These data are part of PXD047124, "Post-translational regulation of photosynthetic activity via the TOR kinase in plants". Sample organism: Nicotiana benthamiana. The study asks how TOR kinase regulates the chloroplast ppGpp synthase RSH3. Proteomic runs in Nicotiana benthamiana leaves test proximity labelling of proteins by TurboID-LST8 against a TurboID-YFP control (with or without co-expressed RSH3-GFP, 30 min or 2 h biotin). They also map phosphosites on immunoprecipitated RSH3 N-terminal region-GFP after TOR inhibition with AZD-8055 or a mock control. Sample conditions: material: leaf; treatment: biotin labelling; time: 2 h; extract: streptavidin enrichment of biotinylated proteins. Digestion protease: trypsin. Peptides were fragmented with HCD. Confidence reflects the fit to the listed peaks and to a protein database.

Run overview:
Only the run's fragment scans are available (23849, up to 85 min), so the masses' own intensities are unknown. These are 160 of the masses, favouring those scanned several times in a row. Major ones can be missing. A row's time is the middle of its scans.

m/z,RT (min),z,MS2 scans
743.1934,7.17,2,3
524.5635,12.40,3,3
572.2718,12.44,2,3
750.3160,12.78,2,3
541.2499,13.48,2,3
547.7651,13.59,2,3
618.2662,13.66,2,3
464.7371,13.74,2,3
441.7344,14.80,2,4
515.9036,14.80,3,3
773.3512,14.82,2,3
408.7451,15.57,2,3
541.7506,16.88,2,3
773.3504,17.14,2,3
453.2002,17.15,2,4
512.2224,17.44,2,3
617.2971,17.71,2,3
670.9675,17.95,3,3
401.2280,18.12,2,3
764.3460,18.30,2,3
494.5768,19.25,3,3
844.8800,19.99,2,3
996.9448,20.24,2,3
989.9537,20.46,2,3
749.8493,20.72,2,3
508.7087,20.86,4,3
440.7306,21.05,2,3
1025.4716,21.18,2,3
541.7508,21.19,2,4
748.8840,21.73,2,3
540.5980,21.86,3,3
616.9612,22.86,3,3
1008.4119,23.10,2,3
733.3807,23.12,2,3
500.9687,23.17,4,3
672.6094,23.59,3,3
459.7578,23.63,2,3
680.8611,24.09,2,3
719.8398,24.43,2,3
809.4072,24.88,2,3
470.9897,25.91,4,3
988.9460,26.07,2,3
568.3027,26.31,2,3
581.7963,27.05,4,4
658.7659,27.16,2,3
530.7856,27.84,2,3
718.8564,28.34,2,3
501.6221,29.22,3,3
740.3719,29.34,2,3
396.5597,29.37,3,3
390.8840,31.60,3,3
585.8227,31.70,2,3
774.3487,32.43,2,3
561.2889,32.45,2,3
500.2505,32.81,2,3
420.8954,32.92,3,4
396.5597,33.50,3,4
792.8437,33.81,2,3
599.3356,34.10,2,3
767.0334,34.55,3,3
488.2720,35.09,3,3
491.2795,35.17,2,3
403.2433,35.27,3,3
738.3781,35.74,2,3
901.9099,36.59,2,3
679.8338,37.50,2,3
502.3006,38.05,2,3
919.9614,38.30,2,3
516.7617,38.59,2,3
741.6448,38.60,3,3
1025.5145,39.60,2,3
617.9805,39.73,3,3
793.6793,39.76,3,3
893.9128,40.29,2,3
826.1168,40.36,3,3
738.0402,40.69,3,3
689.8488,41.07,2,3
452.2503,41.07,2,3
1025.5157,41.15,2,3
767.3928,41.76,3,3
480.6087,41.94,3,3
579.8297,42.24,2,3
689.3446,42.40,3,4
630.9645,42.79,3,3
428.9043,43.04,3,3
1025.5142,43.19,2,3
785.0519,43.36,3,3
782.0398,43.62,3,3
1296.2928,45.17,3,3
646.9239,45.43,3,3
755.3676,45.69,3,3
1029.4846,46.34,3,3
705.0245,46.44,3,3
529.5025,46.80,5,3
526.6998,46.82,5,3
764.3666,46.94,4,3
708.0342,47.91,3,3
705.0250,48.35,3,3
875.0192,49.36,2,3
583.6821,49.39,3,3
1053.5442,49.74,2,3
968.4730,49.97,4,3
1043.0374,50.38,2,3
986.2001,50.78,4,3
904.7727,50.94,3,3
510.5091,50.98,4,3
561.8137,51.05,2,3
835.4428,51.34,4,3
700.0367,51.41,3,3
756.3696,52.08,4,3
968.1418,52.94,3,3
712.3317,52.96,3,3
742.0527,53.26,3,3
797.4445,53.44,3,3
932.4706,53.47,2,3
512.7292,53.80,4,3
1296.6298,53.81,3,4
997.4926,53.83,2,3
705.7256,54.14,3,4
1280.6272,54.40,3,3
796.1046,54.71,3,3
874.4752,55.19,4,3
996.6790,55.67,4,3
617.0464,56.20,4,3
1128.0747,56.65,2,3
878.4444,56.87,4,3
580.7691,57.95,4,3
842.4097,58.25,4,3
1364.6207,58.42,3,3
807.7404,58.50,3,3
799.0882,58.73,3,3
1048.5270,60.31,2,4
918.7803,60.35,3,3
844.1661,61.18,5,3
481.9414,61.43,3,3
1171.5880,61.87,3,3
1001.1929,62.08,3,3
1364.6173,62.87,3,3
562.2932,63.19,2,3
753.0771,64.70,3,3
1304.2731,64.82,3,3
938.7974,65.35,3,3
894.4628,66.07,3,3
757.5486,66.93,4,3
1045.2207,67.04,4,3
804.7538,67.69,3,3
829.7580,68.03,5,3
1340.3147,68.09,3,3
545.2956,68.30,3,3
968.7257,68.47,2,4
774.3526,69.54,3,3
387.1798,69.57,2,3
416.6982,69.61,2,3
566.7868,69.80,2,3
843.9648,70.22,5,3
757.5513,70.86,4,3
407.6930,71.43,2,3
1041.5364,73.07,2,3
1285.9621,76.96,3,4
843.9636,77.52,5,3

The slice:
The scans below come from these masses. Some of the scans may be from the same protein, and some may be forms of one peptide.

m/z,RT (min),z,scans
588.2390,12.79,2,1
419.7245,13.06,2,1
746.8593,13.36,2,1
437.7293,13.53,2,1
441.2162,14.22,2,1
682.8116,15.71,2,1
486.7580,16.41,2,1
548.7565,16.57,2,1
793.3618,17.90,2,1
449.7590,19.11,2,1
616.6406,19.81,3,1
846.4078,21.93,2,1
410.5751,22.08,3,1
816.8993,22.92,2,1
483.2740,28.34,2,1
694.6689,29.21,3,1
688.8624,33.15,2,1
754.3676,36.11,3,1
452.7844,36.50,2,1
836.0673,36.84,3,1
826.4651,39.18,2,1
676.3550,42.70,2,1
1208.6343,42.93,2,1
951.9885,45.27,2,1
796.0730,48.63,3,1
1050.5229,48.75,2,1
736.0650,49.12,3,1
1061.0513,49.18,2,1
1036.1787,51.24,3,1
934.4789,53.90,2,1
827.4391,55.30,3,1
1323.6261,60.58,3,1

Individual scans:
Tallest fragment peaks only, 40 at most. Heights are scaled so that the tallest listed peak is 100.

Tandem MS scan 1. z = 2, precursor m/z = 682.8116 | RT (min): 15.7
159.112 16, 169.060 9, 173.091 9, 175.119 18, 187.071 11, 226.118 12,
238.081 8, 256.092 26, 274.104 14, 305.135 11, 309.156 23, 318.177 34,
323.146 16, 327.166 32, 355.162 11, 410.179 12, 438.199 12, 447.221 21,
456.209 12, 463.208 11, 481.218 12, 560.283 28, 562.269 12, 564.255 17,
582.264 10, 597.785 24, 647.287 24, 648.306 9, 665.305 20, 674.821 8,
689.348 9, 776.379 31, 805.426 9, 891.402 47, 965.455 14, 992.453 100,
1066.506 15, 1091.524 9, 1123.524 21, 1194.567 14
Proposed peptide: EGSVTDSEIEGNK, very strong
Source protein: Isoflavone 2'-hydroxylase-like (LOC104242824, A0A1U7YBQ6, Nicotiana sylvestris)
Fragment annotation: b2-H2O+ = 169.060; b2+ = 187.071; b3-H2O+ = 256.092; b3+ = 274.104; y3+ = 318.177; b4-H2O+ = 355.162; y4+ = 447.221; b5-H2O+ = 456.209; y6+ = 689.348; y7+ = 776.379; y8+ = 891.402; y9+ = 992.453; y10+ = 1091.524

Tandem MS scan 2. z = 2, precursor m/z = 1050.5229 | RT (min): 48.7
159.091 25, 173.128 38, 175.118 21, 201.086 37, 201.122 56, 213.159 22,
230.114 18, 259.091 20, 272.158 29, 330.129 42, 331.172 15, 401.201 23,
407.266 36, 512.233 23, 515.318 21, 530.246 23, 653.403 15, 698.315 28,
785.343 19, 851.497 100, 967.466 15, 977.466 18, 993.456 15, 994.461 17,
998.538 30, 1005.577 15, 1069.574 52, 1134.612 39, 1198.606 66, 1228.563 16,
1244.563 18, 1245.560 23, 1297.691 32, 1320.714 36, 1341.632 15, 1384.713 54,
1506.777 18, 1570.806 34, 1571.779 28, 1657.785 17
Proposed peptide: TVAEEWSVEAM[Oxidation]PTFVFLK, very strong
Source protein: Thioredoxin H-type 1 (TRXh, C9DFC1, Nicotiana benthamiana)
Fragment annotation: W immonium = 159.091; a2+ = 173.128; internal-AE = 201.086; b2+ = 201.122; internal-EE = 259.091; b3+ = 272.158; internal-AEE = 330.129; b4+ = 401.201; y3+ = 407.266; b5-H2O+ = 512.233; b5+ = 530.246; y5+ = 653.403; b6-H2O+ = 698.315; b7-H2O+ = 785.343; y7+ = 851.497; y8+ = 998.538; y9-CH4SO+ = 1005.577; y9+ = 1069.574; y10-CH4SO+ = 1134.612; y10+ = 1198.606; y11+ = 1297.691; y12-CH4SO+ = 1320.714; y12+ = 1384.713; y13+ = 1570.806

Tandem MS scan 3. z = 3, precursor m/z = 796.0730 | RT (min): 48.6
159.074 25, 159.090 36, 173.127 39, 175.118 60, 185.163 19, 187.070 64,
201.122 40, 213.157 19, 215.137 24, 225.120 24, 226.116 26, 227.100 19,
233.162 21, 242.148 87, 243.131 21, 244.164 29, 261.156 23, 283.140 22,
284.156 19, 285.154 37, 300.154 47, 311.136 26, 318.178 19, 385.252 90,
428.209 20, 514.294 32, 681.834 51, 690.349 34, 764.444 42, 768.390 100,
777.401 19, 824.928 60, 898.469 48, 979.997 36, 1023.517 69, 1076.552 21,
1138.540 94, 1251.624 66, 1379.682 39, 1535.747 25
Proposed peptide: GELQYFIGVQLDGSDHLEPLR, very strong
Source protein: Phototropin-2-like isoform X1 (LOC107764484, A0AC58TBF2, Nicotiana tabacum)
Fragment annotation: a2+ = 159.074; y1+ = 175.118; b2+ = 187.070; internal-EL-CO = 215.137; internal-EL-H2O = 225.120; internal-EP = 227.100; internal-FI-CO = 233.162; internal-LQ = 242.148; internal-EL = 243.131; internal-FI = 261.156; internal-YF-CO = 283.140; internal-GVQ = 285.154; b3+ = 300.154; internal-YF = 311.136; internal-FIG = 318.178; y3+ = 385.252; b4+ = 428.209; y4+ = 514.294; y12-NH3++ = 681.834; y12++ = 690.349; y6+ = 764.444; y14++ = 768.390; y15++ = 824.928; y16++ = 898.469; y17++ = 979.997; y9+ = 1023.517; y10+ = 1138.540; y11+ = 1251.624; y12+ = 1379.682

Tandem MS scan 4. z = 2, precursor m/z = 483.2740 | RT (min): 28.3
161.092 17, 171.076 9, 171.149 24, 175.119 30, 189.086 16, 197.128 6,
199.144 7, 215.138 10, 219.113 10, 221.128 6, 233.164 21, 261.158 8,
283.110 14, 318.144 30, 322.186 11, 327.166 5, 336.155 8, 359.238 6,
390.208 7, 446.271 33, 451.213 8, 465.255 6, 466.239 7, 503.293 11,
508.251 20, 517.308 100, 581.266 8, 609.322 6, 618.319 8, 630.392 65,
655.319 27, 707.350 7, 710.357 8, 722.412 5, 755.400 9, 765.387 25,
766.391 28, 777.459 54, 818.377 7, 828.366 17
Proposed peptide: STFLASAIR, very strong
Source protein: Thylakoid lumenal 29 kDa protein, chloroplastic (LOC104249444, A0A1U7YJA5, Nicotiana sylvestris)
Fragment annotation: a2+ = 161.092; b2-H2O+ = 171.076; y1+ = 175.119; b2+ = 189.086; internal-FL-CO = 233.164; internal-FL = 261.158; b3-H2O+ = 318.144; b3+ = 336.155; y3+ = 359.238; y4+ = 446.271; y5+ = 517.308; y6+ = 630.392; y7+ = 777.459

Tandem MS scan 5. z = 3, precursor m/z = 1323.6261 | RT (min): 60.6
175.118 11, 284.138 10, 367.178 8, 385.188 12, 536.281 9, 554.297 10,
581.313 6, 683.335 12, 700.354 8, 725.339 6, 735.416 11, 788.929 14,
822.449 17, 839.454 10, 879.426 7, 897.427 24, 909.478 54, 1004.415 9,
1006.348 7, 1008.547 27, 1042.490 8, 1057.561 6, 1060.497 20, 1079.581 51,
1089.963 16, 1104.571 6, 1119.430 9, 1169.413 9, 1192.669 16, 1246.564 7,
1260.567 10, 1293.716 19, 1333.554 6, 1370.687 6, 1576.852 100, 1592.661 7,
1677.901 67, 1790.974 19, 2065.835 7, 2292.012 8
Proposed peptide: ATPAGGVEDVYGEDC[Carbamidomethyl]ATEDQLITPWTIAVSSGYNLLR, strong
Source protein: Malic enzyme (LOC104228983, A0A1U7WMN8, Nicotiana sylvestris)
Fragment annotation: y1+ = 175.118; internal-PW = 284.138; internal-TPW-H2O = 367.178; internal-TPW = 385.188; b7-H2O+ = 536.281; b7+ = 554.297; b8+ = 683.335; y6+ = 735.416; y14++ = 788.929; y7+ = 822.449; y15++ = 839.454; b10-H2O+ = 879.426; b10+ = 897.427; y8+ = 909.478; y9+ = 1008.547; b11-H2O+ = 1042.490; b11+ = 1060.497; y10+ = 1079.581; y11+ = 1192.669; b13+ = 1246.564; y12+ = 1293.716; y14+ = 1576.852; b16+ = 1592.661; y15+ = 1677.901; y16+ = 1790.974; b20+ = 2065.835; b22+ = 2292.012

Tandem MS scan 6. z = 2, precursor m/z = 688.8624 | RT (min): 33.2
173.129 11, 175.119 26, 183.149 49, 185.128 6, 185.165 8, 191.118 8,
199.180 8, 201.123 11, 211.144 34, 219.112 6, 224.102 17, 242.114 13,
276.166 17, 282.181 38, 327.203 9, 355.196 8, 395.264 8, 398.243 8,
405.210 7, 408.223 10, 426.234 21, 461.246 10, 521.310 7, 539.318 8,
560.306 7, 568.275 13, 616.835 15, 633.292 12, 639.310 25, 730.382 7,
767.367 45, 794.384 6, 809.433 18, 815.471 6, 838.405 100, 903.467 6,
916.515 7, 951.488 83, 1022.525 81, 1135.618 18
Proposed peptide: GSPLALAQAYETR, very strong
Source protein: Porphobilinogen deaminase, chloroplastic (LOC104218424, A0A1U7VYY0, Nicotiana sylvestris)
Fragment annotation: y1+ = 175.119; internal-PL-CO = 183.149; internal-LA = 185.128; internal-PL = 211.144; b3-H2O+ = 224.102; b3+ = 242.114; y2+ = 276.166; internal-PLA = 282.181; a4+ = 327.203; b4+ = 355.196; internal-PLAL = 395.264; a5+ = 398.243; y3+ = 405.210; b5-H2O+ = 408.223; b5+ = 426.234; b6-H2O+ = 521.310; b6+ = 539.318; y4+ = 568.275; y11++ = 616.835; y5+ = 639.310; y6+ = 767.367; y7+ = 838.405; y8+ = 951.488; y9+ = 1022.525; y10+ = 1135.618

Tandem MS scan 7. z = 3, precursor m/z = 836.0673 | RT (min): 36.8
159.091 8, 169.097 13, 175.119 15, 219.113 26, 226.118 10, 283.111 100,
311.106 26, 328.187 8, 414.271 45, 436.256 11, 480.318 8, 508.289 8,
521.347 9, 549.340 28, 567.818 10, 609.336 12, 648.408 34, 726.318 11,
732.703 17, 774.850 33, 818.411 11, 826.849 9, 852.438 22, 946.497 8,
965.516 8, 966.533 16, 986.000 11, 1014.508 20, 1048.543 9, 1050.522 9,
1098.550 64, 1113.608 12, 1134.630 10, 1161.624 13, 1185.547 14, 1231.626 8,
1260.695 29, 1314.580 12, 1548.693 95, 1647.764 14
Proposed peptide: M[Oxidation]YPAGPLLVPHESSEETTVGGYR, strong
Source protein: Isoflavone 2'-hydroxylase-like (LOC104242824, A0A1U7YBQ6, Nicotiana sylvestris)
Fragment annotation: internal-PA = 169.097; y1+ = 175.119; internal-PAG = 226.118; a2+ = 283.111; b2+ = 311.106; internal-PAGPL = 436.256; internal-PAGPLL = 549.340; y13++ = 726.318; y21+++ = 732.703; y14++ = 774.850; y18++ = 986.000; y19++ = 1014.508; y21++ = 1098.550; y11+ = 1185.547; y12+ = 1314.580; y14+ = 1548.693; y15+ = 1647.764

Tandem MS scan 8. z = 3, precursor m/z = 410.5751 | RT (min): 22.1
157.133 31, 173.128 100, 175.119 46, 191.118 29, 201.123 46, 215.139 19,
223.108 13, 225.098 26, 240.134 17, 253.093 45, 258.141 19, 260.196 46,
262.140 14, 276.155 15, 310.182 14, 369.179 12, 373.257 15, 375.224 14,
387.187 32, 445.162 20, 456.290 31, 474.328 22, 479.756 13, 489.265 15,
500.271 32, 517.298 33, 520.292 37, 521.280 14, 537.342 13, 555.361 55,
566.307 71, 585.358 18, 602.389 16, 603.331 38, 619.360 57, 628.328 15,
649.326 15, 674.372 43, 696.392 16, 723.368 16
Proposed peptide: KEELQQTILK, very strong
Source protein: Thioredoxin H-type 1 (TRXh, C9DFC1, Nicotiana benthamiana)
Fragment annotation: b2-H2O+ = 240.134; y2+ = 260.196; b3-H2O+ = 369.179; b3+ = 387.187; y4+ = 474.328; b4+ = 500.271; y5-NH3+ = 585.358; y5+ = 602.389; b5+ = 628.328

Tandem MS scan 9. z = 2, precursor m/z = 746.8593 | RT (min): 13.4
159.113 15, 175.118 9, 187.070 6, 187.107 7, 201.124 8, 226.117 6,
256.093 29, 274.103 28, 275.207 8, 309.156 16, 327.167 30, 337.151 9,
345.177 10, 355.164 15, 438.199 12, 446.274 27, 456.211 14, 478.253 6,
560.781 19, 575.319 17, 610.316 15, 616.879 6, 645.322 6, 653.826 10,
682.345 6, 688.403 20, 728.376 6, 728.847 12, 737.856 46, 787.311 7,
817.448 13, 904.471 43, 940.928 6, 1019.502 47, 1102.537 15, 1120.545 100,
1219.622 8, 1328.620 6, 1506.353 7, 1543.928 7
Relative to scan 1, the neutral mass is about 128.10 Da heavier. Shared peaks include that scan's b2+ and b3+. Moved by the same mass: that scan's y3+ to 446.274 (y4+ here), y4+ to 575.319 (y5+ here), y6+ to 817.448 (y7+ here), y7+ to 904.471 (y8+ here), y8+ to 1019.502 (y9+ here).
Proposed peptide: EGSVTDSEIEGNKK, very strong
Source protein: Isoflavone 2'-hydroxylase-like (LOC104242824, A0A1U7YBQ6, Nicotiana sylvestris)
Fragment annotation: internal-SV-CO = 159.113; b2+ = 187.070; internal-SV = 187.107; internal-VT = 201.124; b3-H2O+ = 256.093; b3+ = 274.103; y2+ = 275.207; internal-GSVT = 345.177; b4-H2O+ = 355.164; y4+ = 446.274; b5-H2O+ = 456.211; y10++ = 560.781; y5+ = 575.319; y11++ = 610.316; y12-NH3++ = 645.322; y12++ = 653.826; y13++ = 682.345; y6+ = 688.403; p-H2O++ = 737.856; b8-H2O+ = 787.311; y7+ = 817.448; y8+ = 904.471; y9+ = 1019.502; y10-H2O+ = 1102.537; y10+ = 1120.545; y11+ = 1219.622; b13-H2O+ = 1328.620

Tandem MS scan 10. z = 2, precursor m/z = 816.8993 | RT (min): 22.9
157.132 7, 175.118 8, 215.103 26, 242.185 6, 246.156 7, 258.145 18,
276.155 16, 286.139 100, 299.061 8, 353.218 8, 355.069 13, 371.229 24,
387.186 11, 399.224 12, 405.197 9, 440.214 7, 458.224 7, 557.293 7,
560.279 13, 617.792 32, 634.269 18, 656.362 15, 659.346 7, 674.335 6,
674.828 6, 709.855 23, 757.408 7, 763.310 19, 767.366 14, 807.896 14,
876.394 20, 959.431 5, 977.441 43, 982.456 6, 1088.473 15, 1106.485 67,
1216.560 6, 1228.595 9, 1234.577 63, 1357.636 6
Proposed peptide: VDAIKETLENDEEK, very strong
Source protein: Chaperonin 60 subunit beta 2, chloroplastic (LOC104237729, A0A1U7XDU4, Nicotiana sylvestris)
Fragment annotation: b2+ = 215.103; internal-IK = 242.185; a3+ = 258.145; y2+ = 276.155; b3+ = 286.139; a4+ = 371.229; y3-H2O+ = 387.186; b4+ = 399.224; y3+ = 405.197; internal-TLEN = 458.224; b10++ = 557.293; y10++ = 617.792; y5+ = 634.269; b6+ = 656.362; y11++ = 674.335; y12++ = 709.855; b7+ = 757.408; y6+ = 763.310; y13++ = 767.366; p-H2O++ = 807.896; y7+ = 876.394; y8-H2O+ = 959.431; y8+ = 977.441; y9-H2O+ = 1088.473; y9+ = 1106.485; y10-H2O+ = 1216.560; b11+ = 1228.595; y10+ = 1234.577; b12+ = 1357.636

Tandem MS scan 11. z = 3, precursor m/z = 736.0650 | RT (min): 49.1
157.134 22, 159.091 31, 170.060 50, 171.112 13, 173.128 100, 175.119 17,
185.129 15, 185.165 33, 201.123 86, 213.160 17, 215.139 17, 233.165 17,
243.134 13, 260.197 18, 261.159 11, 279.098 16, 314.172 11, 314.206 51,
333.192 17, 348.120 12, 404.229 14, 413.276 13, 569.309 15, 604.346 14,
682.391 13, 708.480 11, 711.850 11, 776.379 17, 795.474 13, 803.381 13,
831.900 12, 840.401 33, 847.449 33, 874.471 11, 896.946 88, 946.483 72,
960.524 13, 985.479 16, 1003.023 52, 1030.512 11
Proposed peptide: SLIVLQENRDEFMQELIK via the M+1 peak, strong
Source protein: Isoflavone 2'-hydroxylase-like (LOC104242824, A0A1U7YBQ6, Nicotiana sylvestris)
Fragment annotation: a2+ = 173.128; internal-IV-CO = 185.165; b2+ = 201.123; internal-IV = 213.160; internal-EL-CO = 215.139; internal-EL = 243.134; y2+ = 260.197; b3+ = 314.206; b4+ = 413.276; y11++ = 711.850; y12++ = 776.379; y13-NH3++ = 831.900; y13++ = 840.401; y14++ = 896.946; y15++ = 946.483; y16++ = 1003.023

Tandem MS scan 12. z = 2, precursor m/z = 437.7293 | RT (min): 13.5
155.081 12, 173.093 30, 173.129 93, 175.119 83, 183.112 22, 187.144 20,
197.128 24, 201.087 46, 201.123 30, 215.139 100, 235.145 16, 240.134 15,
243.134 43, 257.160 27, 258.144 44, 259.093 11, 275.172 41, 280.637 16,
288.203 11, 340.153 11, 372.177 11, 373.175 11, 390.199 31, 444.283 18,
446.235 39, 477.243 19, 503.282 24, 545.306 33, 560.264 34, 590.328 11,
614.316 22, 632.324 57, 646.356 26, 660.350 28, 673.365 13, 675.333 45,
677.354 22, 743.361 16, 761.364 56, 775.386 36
Proposed peptide: LEEIDQK, very strong
Source protein: E1 ubiquitin-activating enzyme (LOC104249942, A0A1U7Z1K3, Nicotiana sylvestris)
Fragment annotation: a2+ = 215.139; b2+ = 243.134; y2-H2O+ = 257.160; y2-NH3+ = 258.144; y2+ = 275.172; b3+ = 372.177; y3-NH3+ = 373.175; y3+ = 390.199; y4+ = 503.282; y5-H2O+ = 614.316; y5+ = 632.324; y6-H2O+ = 743.361; y6+ = 761.364

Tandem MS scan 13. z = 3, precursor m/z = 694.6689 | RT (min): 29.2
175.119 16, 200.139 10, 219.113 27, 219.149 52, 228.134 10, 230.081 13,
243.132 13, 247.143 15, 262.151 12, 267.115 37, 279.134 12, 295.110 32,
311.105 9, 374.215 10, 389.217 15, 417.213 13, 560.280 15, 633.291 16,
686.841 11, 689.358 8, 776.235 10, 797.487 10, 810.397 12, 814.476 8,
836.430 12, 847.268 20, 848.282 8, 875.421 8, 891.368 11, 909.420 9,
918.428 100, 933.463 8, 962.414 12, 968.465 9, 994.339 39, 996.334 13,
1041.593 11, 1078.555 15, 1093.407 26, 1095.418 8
Proposed peptide: FVSESGRFPLAGSEEDAQR, strong
Source protein: E1 ubiquitin-activating enzyme (LOC104249942, A0A1U7Z1K3, Nicotiana sylvestris)
Fragment annotation: y1+ = 175.119; a2+ = 219.149; b2+ = 247.143; y3+ = 374.215; y15++ = 810.397; y17-H2O++ = 909.420; y17++ = 918.428; y9+ = 962.414

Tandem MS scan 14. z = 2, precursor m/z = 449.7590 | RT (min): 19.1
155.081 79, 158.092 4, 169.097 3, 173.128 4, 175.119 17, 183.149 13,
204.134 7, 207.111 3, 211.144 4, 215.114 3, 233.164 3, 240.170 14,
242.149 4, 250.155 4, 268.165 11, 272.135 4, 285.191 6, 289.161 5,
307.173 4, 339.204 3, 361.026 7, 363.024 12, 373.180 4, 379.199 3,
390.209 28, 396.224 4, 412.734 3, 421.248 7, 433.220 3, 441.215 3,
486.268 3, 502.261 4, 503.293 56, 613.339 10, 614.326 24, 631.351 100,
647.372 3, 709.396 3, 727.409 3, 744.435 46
Proposed peptide: GPIQLTNR, very strong
Source protein: Acidic endochitinase Q (P17514, Nicotiana tabacum)
Fragment annotation: b2+ = 155.081; y1-NH3+ = 158.092; y1+ = 175.119; internal-PI-CO = 183.149; internal-PI = 211.144; a3+ = 240.170; internal-IQ = 242.149; b3-H2O+ = 250.155; b3+ = 268.165; y2-NH3+ = 272.135; y2+ = 289.161; y5-H2O++ = 307.173; internal-PIQ = 339.204; y3-NH3+ = 373.180; b4-NH3+ = 379.199; y3+ = 390.209; b4+ = 396.224; y7-NH3++ = 412.734; y7++ = 421.248; y4-NH3+ = 486.268; y4+ = 503.293; y5-H2O+ = 613.339; y5-NH3+ = 614.326; y5+ = 631.351; y6-NH3+ = 727.409; y6+ = 744.435

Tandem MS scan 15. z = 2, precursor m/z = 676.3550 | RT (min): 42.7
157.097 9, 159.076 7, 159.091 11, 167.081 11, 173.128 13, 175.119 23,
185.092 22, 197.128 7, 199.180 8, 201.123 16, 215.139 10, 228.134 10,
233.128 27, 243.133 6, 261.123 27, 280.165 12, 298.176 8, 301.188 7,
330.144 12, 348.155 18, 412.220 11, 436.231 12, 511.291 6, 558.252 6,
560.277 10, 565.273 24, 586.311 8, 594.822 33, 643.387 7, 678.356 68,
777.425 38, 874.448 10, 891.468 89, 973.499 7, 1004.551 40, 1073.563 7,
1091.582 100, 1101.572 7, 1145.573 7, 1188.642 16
Proposed peptide: YPSLNVLENFR, very strong
Source protein: Porphobilinogen deaminase, chloroplastic (LOC104218424, A0A1U7VYY0, Nicotiana sylvestris)
Fragment annotation: internal-PS-CO = 157.097; internal-PS-H2O = 167.081; internal-SL-CO = 173.128; y1+ = 175.119; internal-PS = 185.092; internal-SL = 201.123; internal-LE-CO = 215.139; internal-LN = 228.134; a2+ = 233.128; internal-LE = 243.133; b2+ = 261.123; internal-PSL-H2O = 280.165; internal-PSL = 298.176; b3-H2O+ = 330.144; b3+ = 348.155; internal-PSLN = 412.220; y3+ = 436.231; internal-PSLNV = 511.291; b5-NH3+ = 558.252; y4+ = 565.273; y10-NH3++ = 586.311; y10++ = 594.822; y5+ = 678.356; y6+ = 777.425; y7-NH3+ = 874.448; y7+ = 891.468; y8+ = 1004.551; y9+ = 1091.582; y10+ = 1188.642

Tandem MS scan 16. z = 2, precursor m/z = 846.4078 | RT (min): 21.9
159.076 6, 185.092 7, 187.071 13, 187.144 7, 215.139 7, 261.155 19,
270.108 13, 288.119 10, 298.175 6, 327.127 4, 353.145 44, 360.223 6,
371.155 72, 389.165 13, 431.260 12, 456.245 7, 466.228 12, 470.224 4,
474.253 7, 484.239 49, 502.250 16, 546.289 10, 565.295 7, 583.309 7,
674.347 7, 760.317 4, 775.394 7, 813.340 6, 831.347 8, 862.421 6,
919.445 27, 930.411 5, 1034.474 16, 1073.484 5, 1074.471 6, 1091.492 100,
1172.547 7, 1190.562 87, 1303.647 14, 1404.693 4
Proposed peptide: DATTIVGDGSTQDAVNK, very strong
Source protein: Chaperonin 60 subunit beta 2, chloroplastic (LOC104237729, A0A1U7XDU4, Nicotiana sylvestris)
Fragment annotation: a2+ = 159.076; b2+ = 187.071; internal-TI-CO = 187.144; internal-TI = 215.139; y2+ = 261.155; b3-H2O+ = 270.108; b3+ = 288.119; y3+ = 360.223; b4-H2O+ = 371.155; b4+ = 389.165; y4+ = 431.260; a5+ = 474.253; b5-H2O+ = 484.239; b5+ = 502.250; y5+ = 546.289; b6-H2O+ = 583.309; y6+ = 674.347; y7+ = 775.394; y8+ = 862.421; y9+ = 919.445; y10+ = 1034.474; y11-H2O+ = 1073.484; y11-NH3+ = 1074.471; y11+ = 1091.492; y12-H2O+ = 1172.547; y12+ = 1190.562; y13+ = 1303.647; y14+ = 1404.693

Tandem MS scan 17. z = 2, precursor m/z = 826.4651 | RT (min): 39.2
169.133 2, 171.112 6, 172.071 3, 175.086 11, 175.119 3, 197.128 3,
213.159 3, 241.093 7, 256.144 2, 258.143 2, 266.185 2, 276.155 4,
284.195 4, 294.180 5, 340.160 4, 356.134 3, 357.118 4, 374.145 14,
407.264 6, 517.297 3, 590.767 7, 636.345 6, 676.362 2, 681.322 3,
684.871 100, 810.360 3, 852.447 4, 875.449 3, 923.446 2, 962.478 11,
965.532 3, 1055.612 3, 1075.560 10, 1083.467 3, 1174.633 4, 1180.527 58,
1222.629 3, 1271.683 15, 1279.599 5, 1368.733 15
Proposed peptide: GLLPPVISTQELQEK, very strong
Source protein: Malic enzyme (LOC104228983, A0A1U7WMN8, Nicotiana sylvestris)
Fragment annotation: internal-PV-CO = 169.133; b2+ = 171.112; internal-PV = 197.128; internal-VI = 213.159; y2-H2O+ = 258.143; b3-H2O+ = 266.185; y2+ = 276.155; b3+ = 284.195; internal-PPV = 294.180; internal-LPPV = 407.264; y4+ = 517.297; y11++ = 636.345; y12-NH3++ = 676.362; y12++ = 684.871; y7+ = 875.449; y8+ = 962.478; y9+ = 1075.560; y10+ = 1174.633; y11+ = 1271.683; y12+ = 1368.733

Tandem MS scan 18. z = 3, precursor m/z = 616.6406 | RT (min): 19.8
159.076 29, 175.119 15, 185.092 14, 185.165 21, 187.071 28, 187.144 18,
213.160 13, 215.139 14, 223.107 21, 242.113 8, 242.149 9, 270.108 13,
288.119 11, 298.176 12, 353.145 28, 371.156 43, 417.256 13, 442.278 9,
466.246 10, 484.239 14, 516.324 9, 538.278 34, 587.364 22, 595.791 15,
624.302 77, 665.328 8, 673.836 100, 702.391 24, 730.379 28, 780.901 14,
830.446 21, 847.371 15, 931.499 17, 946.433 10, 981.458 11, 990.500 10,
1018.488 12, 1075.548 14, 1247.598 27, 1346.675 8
Compared with scan 16, this peptide measures about 156.10 Da heavier. The peaks in common include scan 16's b2+ and b3+. Shifted by that mass: scan 16's y2+ to 417.256 (y3+ here), y3+ to 516.324 (y4+ here), y4+ to 587.364 (y5+ here), y5+ to 702.391 (y6+ here), y6+ to 830.446 (y7+ here).
Proposed peptide: DATTIVGDGSTQDAVNKR, very strong
Source protein: Chaperonin 60 subunit beta 2, chloroplastic (LOC104237729, A0A1U7XDU4, Nicotiana sylvestris)
Fragment annotation: a2+ = 159.076; y1+ = 175.119; internal-IV-CO = 185.165; b2+ = 187.071; internal-TI-CO = 187.144; internal-IV = 213.160; internal-TI = 215.139; b3-H2O+ = 270.108; b3+ = 288.119; b4-H2O+ = 371.156; y3+ = 417.256; b5-H2O+ = 484.239; y4+ = 516.324; y10++ = 538.278; y5+ = 587.364; y11++ = 595.791; y12++ = 624.302; y13-NH3++ = 665.328; y13++ = 673.836; y6+ = 702.391; y14++ = 730.379; y15++ = 780.901; y7+ = 830.446; y8+ = 931.499; y10+ = 1075.548; y12+ = 1247.598; y13+ = 1346.675

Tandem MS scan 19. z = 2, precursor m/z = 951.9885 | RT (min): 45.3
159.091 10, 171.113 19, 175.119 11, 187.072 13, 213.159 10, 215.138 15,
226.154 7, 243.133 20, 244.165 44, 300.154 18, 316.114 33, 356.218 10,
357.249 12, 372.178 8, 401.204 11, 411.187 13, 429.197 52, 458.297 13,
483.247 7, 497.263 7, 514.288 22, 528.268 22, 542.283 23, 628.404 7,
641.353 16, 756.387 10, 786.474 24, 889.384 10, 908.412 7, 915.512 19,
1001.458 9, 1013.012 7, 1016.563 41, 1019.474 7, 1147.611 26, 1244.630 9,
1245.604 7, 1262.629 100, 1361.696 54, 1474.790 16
Proposed peptide: IGEELVDMTEGTGLTLPK, very strong
Source protein: Isoflavone 2'-hydroxylase-like (LOC104242824, A0A1U7YBQ6, Nicotiana sylvestris)
Fragment annotation: b2+ = 171.113; internal-GE = 187.072; internal-LV = 213.159; internal-LT = 215.138; y2-H2O+ = 226.154; internal-EL = 243.133; y2+ = 244.165; b3+ = 300.154; internal-GEE = 316.114; y3+ = 357.249; internal-EEL = 372.178; a4+ = 401.204; b4-H2O+ = 411.187; b4+ = 429.197; y4+ = 458.297; a5+ = 514.288; b5+ = 542.283; y6+ = 628.404; b6+ = 641.353; b7+ = 756.387; y8+ = 786.474; y9+ = 915.512; y10+ = 1016.563; y11+ = 1147.611; y12-H2O+ = 1244.630; y12-NH3+ = 1245.604; y12+ = 1262.629; y13+ = 1361.696; y14+ = 1474.790

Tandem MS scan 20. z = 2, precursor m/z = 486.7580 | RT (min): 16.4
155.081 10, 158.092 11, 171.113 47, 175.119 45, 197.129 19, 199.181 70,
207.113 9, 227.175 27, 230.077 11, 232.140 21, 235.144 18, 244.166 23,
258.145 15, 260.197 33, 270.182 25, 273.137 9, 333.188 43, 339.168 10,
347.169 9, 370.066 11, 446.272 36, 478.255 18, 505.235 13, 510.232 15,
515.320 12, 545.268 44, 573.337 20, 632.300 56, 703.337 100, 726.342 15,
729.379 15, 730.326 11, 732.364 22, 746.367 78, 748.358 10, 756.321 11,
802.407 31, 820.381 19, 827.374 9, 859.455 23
Proposed peptide: GLVASPDGTR, very strong
Source protein: Porphobilinogen deaminase, chloroplastic (LOC104218424, A0A1U7VYY0, Nicotiana sylvestris)
Fragment annotation: y1-NH3+ = 158.092; b2+ = 171.113; y1+ = 175.119; internal-VAS = 258.145; b3+ = 270.182; y5++ = 273.137; y3+ = 333.188; y5+ = 545.268; y6+ = 632.300; y7+ = 703.337; y8+ = 802.407

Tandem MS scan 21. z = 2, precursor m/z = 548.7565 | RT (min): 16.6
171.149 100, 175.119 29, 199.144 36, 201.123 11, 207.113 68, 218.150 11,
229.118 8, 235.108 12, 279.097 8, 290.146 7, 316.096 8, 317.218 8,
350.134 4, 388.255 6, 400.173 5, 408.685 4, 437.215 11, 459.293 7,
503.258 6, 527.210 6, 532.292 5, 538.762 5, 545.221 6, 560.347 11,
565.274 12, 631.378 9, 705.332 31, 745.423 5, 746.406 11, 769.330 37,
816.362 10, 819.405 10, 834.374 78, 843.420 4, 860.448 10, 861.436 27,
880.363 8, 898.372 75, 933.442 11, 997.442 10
Proposed peptide: VVEGM[Oxidation]QFDR, very strong
Source protein: Chaperonin 60 subunit beta 2, chloroplastic (LOC104237729, A0A1U7XDU4, Nicotiana sylvestris)
Fragment annotation: a2+ = 171.149; y1+ = 175.119; b2+ = 199.144; internal-VE-CO = 201.123; internal-VE = 229.118; y2+ = 290.146; y3+ = 437.215; y4+ = 565.274; y6-CH4SO+ = 705.332; y6+ = 769.330; y7-CH4SO+ = 834.374; y7-H2O+ = 880.363; y7+ = 898.372; y8-CH4SO+ = 933.442; y8+ = 997.442

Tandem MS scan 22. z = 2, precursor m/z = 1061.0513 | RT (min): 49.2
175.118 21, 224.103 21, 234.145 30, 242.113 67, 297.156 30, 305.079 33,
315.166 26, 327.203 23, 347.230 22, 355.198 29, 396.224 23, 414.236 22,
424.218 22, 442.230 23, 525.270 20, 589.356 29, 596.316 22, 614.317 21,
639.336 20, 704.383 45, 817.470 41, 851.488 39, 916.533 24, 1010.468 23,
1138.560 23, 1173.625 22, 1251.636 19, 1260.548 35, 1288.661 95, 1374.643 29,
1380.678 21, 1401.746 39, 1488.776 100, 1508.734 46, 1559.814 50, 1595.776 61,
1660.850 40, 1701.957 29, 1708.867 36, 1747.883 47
Proposed peptide: ATSLSTASIDDAAVIDELISK via the M+1 peak, very strong
Source protein: a variant or close relative of E1 ubiquitin-activating enzyme (LOC104249942, A0A1U7Z1K3, Nicotiana sylvestris)
Fragment annotation: y2+ = 234.145; b3-H2O+ = 242.113; y3+ = 347.230; b4-H2O+ = 355.198; b5-H2O+ = 442.230; y5+ = 589.356; b7-H2O+ = 614.317; y6+ = 704.383; y7+ = 817.470; y8+ = 916.533; y11+ = 1173.625; y12+ = 1288.661; y13+ = 1401.746; y14+ = 1488.776; y15+ = 1559.814; y16+ = 1660.850; y17+ = 1747.883

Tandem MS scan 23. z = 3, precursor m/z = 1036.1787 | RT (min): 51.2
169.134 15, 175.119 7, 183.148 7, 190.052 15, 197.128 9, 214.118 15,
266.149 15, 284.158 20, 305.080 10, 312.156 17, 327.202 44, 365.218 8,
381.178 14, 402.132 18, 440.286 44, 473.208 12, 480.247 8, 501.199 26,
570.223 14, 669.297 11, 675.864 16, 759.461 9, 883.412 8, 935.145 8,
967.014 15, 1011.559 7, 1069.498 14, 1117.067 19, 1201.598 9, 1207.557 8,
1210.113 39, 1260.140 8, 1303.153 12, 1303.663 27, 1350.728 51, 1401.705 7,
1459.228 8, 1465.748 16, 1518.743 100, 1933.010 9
Proposed peptide: unidentified

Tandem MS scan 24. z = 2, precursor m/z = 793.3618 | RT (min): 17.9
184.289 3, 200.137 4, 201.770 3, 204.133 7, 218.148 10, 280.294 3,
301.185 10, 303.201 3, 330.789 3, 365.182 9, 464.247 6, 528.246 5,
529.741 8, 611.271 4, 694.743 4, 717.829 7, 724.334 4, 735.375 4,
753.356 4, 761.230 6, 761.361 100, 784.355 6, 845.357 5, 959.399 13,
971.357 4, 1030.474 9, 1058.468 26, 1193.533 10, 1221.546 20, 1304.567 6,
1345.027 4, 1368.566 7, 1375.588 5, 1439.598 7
Proposed peptide: [Acetyl]-AESTREENVYM[Oxidation]AK, very strong
Source protein: 14-3-3-like protein E (O49997, Nicotiana tabacum)
Fragment annotation: y2-H2O+ = 200.137; y2+ = 218.148; y3-CH4SO+ = 301.185; y3+ = 365.182; y4-CH4SO+ = 464.247; y4+ = 528.246; b9++ = 529.741; b10++ = 611.271; y6-NH3+ = 724.334; p-CH4SO++ = 761.361; p-H2O++ = 784.355; b7+ = 845.357; b8+ = 959.399; a9+ = 1030.474; b9+ = 1058.468; b11-CH4SO+ = 1304.567; b11+ = 1368.566; b12+ = 1439.598

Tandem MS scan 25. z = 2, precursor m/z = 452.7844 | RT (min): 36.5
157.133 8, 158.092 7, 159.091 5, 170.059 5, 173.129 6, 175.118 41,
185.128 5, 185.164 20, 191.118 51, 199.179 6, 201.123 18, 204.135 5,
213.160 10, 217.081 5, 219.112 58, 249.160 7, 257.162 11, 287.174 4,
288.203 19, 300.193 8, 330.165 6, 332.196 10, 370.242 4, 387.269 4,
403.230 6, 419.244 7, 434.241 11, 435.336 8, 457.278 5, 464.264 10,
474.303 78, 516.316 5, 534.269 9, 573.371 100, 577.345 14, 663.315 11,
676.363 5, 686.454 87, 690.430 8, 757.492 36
Proposed peptide: FAIVSLVR, very strong
Source protein: 3-ketoacyl-CoA synthase (LOC104231087, A0A1U7WYD1, Nicotiana sylvestris)
Fragment annotation: internal-AI-CO = 157.133; y1-NH3+ = 158.092; internal-SL-CO = 173.129; y1+ = 175.118; internal-AI = 185.128; internal-IV-CO = 185.164; a2+ = 191.118; internal-SL = 201.123; internal-IV = 213.160; b2+ = 219.112; y2-NH3+ = 257.162; internal-IVS = 300.193; b3+ = 332.196; y3-NH3+ = 370.242; y3+ = 387.269; y4-NH3+ = 457.278; y4+ = 474.303; y5+ = 573.371; y6+ = 686.454; y7+ = 757.492

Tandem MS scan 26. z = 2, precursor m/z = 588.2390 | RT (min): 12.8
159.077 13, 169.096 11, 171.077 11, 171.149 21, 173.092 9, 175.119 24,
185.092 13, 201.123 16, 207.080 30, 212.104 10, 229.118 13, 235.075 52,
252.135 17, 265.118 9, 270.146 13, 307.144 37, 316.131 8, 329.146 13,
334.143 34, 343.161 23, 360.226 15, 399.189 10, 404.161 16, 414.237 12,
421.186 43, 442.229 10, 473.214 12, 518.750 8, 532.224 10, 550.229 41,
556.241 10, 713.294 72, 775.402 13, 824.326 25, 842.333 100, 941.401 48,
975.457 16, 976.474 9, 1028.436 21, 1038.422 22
Proposed peptide: M[Oxidation]SVEYENC[Carbamidomethyl]K, very strong
Source protein: Chaperonin 60 subunit beta 2, chloroplastic (LOC104237729, A0A1U7XDU4, Nicotiana sylvestris)
Fragment annotation: b2-CH4SO+ = 171.077; internal-VE-CO = 201.123; a2+ = 207.080; internal-VE = 229.118; b2+ = 235.075; b3-CH4SO+ = 270.146; y2+ = 307.144; b3-H2O+ = 316.131; b3+ = 334.143; b4-CH4SO+ = 399.189; y3-NH3+ = 404.161; y3+ = 421.186; y4-H2O+ = 532.224; y4+ = 550.229; p-CH4SO++ = 556.241; y5+ = 713.294; y6-H2O+ = 824.326; y6+ = 842.333; y7+ = 941.401; y8+ = 1028.436

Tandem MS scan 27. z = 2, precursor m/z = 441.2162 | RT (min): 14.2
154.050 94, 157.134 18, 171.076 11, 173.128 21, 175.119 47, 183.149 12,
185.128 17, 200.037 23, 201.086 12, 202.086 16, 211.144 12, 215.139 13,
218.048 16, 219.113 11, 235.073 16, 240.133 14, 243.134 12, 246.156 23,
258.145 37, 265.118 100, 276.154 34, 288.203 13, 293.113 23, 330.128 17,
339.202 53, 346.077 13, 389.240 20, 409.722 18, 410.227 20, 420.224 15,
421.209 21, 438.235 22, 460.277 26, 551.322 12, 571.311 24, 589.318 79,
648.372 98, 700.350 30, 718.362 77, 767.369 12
Proposed peptide: YEEALEK, very strong
Source protein: Uncharacterized protein LOC104236674 (LOC104236674, A0A1U7XA29, Nicotiana sylvestris)
Fragment annotation: y2-H2O+ = 258.145; a2+ = 265.118; y2+ = 276.154; b2+ = 293.113; internal-EEA = 330.128; y3+ = 389.240; y4+ = 460.277; y5-H2O+ = 571.311; y5+ = 589.318; y6-H2O+ = 700.350; y6+ = 718.362

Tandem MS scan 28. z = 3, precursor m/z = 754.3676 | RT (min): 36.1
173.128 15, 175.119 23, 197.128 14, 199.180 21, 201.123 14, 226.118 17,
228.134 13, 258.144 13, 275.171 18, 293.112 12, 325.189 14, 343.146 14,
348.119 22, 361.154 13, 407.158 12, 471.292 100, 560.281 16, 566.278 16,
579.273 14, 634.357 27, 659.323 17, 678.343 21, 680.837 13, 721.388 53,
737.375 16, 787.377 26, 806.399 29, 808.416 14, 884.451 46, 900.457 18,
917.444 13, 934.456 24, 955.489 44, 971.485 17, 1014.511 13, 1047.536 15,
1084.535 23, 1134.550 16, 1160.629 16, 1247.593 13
Proposed peptide: LSC[Carbamidomethyl]LGQQINYEAYSYPVQK, very strong
Source protein: Thylakoid lumenal 29 kDa protein, chloroplastic (LOC104249444, A0A1U7YJA5, Nicotiana sylvestris)
Fragment annotation: a2+ = 173.128; internal-PV = 197.128; b2+ = 201.123; internal-IN = 228.134; y2-NH3+ = 258.144; y2+ = 275.171; internal-YE = 293.112; internal-PVQ = 325.189; b3-H2O+ = 343.146; b3+ = 361.154; internal-NYE = 407.158; y4+ = 471.292; y5+ = 634.357; b6+ = 659.323; y6+ = 721.388; b7+ = 787.377; y7+ = 884.451; b8+ = 900.457; y8+ = 955.489; b9+ = 1014.511; y9+ = 1084.535; y10+ = 1247.593

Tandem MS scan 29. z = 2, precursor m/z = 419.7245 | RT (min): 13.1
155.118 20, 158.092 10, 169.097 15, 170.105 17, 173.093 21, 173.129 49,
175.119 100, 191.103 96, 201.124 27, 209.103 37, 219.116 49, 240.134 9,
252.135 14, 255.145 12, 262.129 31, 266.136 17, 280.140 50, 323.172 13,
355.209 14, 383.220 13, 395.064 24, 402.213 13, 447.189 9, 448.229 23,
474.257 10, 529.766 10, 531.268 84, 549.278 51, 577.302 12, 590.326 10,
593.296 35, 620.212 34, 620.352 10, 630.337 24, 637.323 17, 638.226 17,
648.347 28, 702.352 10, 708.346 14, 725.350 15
Proposed peptide: HAAPATVTA, very strong
Source protein: Thioredoxin H-type 1 (TRXh, C9DFC1, Nicotiana benthamiana)
Fragment annotation: internal-AP = 169.097; y2-H2O+ = 173.093; internal-TV-CO = 173.129; y2+ = 191.103; internal-TV = 201.124; b2+ = 209.103; internal-AAP = 240.134; b3-H2O+ = 262.129; b6-H2O++ = 266.136; b3+ = 280.140; b5+ = 448.229; b6-H2O+ = 531.268; b6+ = 549.278; a7+ = 620.352; b7+ = 648.347

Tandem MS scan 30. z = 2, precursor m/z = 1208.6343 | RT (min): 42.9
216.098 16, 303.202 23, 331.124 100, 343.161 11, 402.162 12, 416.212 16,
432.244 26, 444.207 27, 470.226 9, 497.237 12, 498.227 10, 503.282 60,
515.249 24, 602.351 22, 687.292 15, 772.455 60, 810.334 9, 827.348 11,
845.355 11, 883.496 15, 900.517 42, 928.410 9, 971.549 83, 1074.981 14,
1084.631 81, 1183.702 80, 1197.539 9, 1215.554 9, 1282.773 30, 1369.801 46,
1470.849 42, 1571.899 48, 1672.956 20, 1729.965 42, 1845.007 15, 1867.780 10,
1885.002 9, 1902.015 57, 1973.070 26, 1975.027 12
Proposed peptide: TNDLAGDGTTTSVVLAQGLVAEGVK, very strong
Source protein: Chaperonin 60 subunit beta 2, chloroplastic (LOC104237729, A0A1U7XDU4, Nicotiana sylvestris)
Fragment annotation: b2+ = 216.098; y3+ = 303.202; b3+ = 331.124; internal-NDL = 343.161; a4+ = 416.212; y4+ = 432.244; b4+ = 444.207; b5-H2O+ = 497.237; y5+ = 503.282; b5+ = 515.249; y6+ = 602.351; b7+ = 687.292; y8+ = 772.455; b9-H2O+ = 827.348; b9+ = 845.355; y9+ = 900.517; y10+ = 971.549; y11+ = 1084.631; y12+ = 1183.702; b13-H2O+ = 1215.554; y13+ = 1282.773; y14+ = 1369.801; y15+ = 1470.849; y16+ = 1571.899; y17+ = 1672.956; y18+ = 1729.965; y19+ = 1845.007; y20-NH3+ = 1885.002; y20+ = 1902.015

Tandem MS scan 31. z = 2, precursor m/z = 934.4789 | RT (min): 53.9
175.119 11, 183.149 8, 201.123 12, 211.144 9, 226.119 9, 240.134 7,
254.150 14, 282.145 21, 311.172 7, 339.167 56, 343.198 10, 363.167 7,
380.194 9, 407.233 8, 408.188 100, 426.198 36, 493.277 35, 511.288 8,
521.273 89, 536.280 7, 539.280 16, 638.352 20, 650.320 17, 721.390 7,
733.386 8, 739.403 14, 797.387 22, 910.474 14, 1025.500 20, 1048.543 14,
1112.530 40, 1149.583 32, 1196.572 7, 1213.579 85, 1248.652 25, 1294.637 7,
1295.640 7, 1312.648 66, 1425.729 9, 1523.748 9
Proposed peptide: QGIGSIVTSDLFNEM[Oxidation]LK, very strong
Source protein: Acidic endochitinase Q (P17514, Nicotiana tabacum)
Fragment annotation: internal-SI = 201.123; b3-NH3+ = 282.145; b4-NH3+ = 339.167; y3+ = 407.233; b5-NH3+ = 426.198; y4+ = 536.280; b6-NH3+ = 539.280; b7-NH3+ = 638.352; y5+ = 650.320; y6-CH4SO+ = 733.386; b8-NH3+ = 739.403; y6+ = 797.387; y7+ = 910.474; y8+ = 1025.500; y9+ = 1112.530; y10-CH4SO+ = 1149.583; y10+ = 1213.579; y11-CH4SO+ = 1248.652; y11-H2O+ = 1294.637; y11-H2O+ M+1 = 1295.640; y11+ = 1312.648; y12+ = 1425.729

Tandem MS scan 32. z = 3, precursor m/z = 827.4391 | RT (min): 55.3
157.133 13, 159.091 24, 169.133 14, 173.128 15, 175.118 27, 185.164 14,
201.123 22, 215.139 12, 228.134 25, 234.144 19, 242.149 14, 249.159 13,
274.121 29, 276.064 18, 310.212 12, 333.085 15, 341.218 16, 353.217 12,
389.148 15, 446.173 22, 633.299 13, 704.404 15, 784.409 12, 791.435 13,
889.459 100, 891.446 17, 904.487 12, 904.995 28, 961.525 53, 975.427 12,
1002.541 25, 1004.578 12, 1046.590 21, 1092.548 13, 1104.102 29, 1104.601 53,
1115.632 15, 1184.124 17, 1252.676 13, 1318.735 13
Proposed peptide: IC[Carbamidomethyl]DGILNLLESHLIPVASTAESK, very strong
Source protein: 14-3-3-like protein E (O49997, Nicotiana tabacum)
Fragment annotation: internal-LN = 228.134; y2+ = 234.144; b2+ = 274.121; internal-C[Carbamidomethyl]D = 276.064; internal-IPV = 310.212; internal-C[Carbamidomethyl]DG = 333.085; internal-ILN = 341.218; b3+ = 389.148; b4+ = 446.173; y15++ = 791.435; y9+ = 889.459; y17++ = 904.995; y18++ = 961.525; y10+ = 1002.541; y20++ = 1046.590; y21++ = 1104.102; y21++ M+1 = 1104.601; y11+ = 1115.632; y22++ = 1184.124; y12+ = 1252.676

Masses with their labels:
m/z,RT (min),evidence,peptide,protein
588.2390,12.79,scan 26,M[Oxidation]SVEYENC[Carbamidomethyl]K,"Chaperonin 60 subunit beta 2, chloroplastic (A0A1U7XDU4)"
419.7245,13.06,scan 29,HAAPATVTA,TRXh
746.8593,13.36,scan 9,EGSVTDSEIEGNKK,Isoflavone 2'-hydroxylase-like (A0A1U7YBQ6)
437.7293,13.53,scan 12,LEEIDQK,E1 ubiquitin-activating enzyme (A0A1U7Z1K3)
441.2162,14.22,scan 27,YEEALEK,Uncharacterized protein LOC104236674 (A0A1U7XA29)
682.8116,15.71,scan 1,EGSVTDSEIEGNK,Isoflavone 2'-hydroxylase-like (A0A1U7YBQ6)
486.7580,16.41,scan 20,GLVASPDGTR,"Porphobilinogen deaminase, chloroplastic (A0A1U7VYY0)"
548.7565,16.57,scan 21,VVEGM[Oxidation]QFDR,"Chaperonin 60 subunit beta 2, chloroplastic (A0A1U7XDU4)"
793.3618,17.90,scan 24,[Acetyl]-AESTREENVYM[Oxidation]AK,14-3-3-like protein E (O49997)
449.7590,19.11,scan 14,GPIQLTNR,Acidic endochitinase Q (P17514)
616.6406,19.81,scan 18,DATTIVGDGSTQDAVNKR,"Chaperonin 60 subunit beta 2, chloroplastic (A0A1U7XDU4)"
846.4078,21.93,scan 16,DATTIVGDGSTQDAVNK,"Chaperonin 60 subunit beta 2, chloroplastic (A0A1U7XDU4)"
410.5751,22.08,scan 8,KEELQQTILK,TRXh
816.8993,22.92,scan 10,VDAIKETLENDEEK,"Chaperonin 60 subunit beta 2, chloroplastic (A0A1U7XDU4)"
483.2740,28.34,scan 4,STFLASAIR,"Thylakoid lumenal 29 kDa protein, chloroplastic (A0A1U7YJA5)"
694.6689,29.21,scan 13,FVSESGRFPLAGSEEDAQR,E1 ubiquitin-activating enzyme (A0A1U7Z1K3)
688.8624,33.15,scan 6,GSPLALAQAYETR,"Porphobilinogen deaminase, chloroplastic (A0A1U7VYY0)"
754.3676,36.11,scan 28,LSC[Carbamidomethyl]LGQQINYEAYSYPVQK,"Thylakoid lumenal 29 kDa protein, chloroplastic (A0A1U7YJA5)"
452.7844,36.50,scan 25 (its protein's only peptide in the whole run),FAIVSLVR,3-ketoacyl-CoA synthase (A0A1U7WYD1) (rests on one peptide)
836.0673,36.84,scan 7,M[Oxidation]YPAGPLLVPHESSEETTVGGYR,Isoflavone 2'-hydroxylase-like (A0A1U7YBQ6)
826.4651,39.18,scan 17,GLLPPVISTQELQEK,Malic enzyme (A0A1U7WMN8)
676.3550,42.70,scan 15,YPSLNVLENFR,"Porphobilinogen deaminase, chloroplastic (A0A1U7VYY0)"
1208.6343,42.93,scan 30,TNDLAGDGTTTSVVLAQGLVAEGVK,"Chaperonin 60 subunit beta 2, chloroplastic (A0A1U7XDU4)"
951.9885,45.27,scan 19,IGEELVDMTEGTGLTLPK,Isoflavone 2'-hydroxylase-like (A0A1U7YBQ6)
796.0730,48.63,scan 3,GELQYFIGVQLDGSDHLEPLR,Phototropin-2-like isoform X1 (A0AC58TBF2)
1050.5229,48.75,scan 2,TVAEEWSVEAM[Oxidation]PTFVFLK,TRXh
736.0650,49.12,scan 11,SLIVLQENRDEFMQELIK via the M+1 peak,Isoflavone 2'-hydroxylase-like (A0A1U7YBQ6)
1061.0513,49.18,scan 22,ATSLSTASIDDAAVIDELISK via the M+1 peak,a variant or close relative of E1 ubiquitin-activating enzyme (A0A1U7Z1K3)
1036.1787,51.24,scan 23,unknown,-
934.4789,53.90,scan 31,QGIGSIVTSDLFNEM[Oxidation]LK,Acidic endochitinase Q (P17514)
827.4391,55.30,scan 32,IC[Carbamidomethyl]DGILNLLESHLIPVASTAESK,14-3-3-like protein E (O49997)
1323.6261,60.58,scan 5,ATPAGGVEDVYGEDC[Carbamidomethyl]ATEDQLITPWTIAVSSGYNLLR,Malic enzyme (A0A1U7WMN8)

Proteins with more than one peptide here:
- Scans 1, 7, 9, 11 and 19: 5 peptides of Isoflavone 2'-hydroxylase-like (LOC104242824, A0A1U7YBQ6, Nicotiana sylvestris). These scans cover residues 246-263, 272-285, 378-400 and 480-497 of its 518 residues.
- Scans 2, 8 and 29: 3 peptides of Thioredoxin H-type 1 (TRXh, C9DFC1, Nicotiana benthamiana). These scans cover residues 71-88 and 101-119 of its 119 residues.
- Scans 4 and 28: 2 peptides of Thylakoid lumenal 29 kDa protein, chloroplastic (LOC104249444, A0A1U7YJA5, Nicotiana sylvestris). These scans cover residues 190-198 and 320-338 of its 346 residues.
- Scans 5 and 17: 2 peptides of Malic enzyme (LOC104228983, A0A1U7WMN8, Nicotiana sylvestris). These scans cover residues 21-57 and 79-93 of its 591 residues.
- Scans 6, 15 and 20: 3 peptides of Porphobilinogen deaminase, chloroplastic (LOC104218424, A0A1U7VYY0, Nicotiana sylvestris). These scans cover residues 69-81, 201-211 and 324-333 of its 370 residues.
- Scans 10, 16, 18, 21, 26 and 30: 6 peptides of Chaperonin 60 subunit beta 2, chloroplastic (LOC104237729, A0A1U7XDU4, Nicotiana sylvestris). These scans cover residues 135-159, 242-250, 264-272, 381-398 and 479-492 of its 599 residues.
- Scans 12, 13 and 22: 3 peptides of E1 ubiquitin-activating enzyme (LOC104249942, A0A1U7Z1K3, Nicotiana sylvestris) or of its close relatives.
- Scans 14 and 31: 2 peptides of Acidic endochitinase Q (P17514, Nicotiana tabacum). These scans cover residues 25-41 and 123-130 of its 253 residues.
- Scans 24 and 32: 2 peptides of 14-3-3-like protein E (O49997, Nicotiana tabacum). These scans cover residues 2-14 and 100-122 of its 272 residues.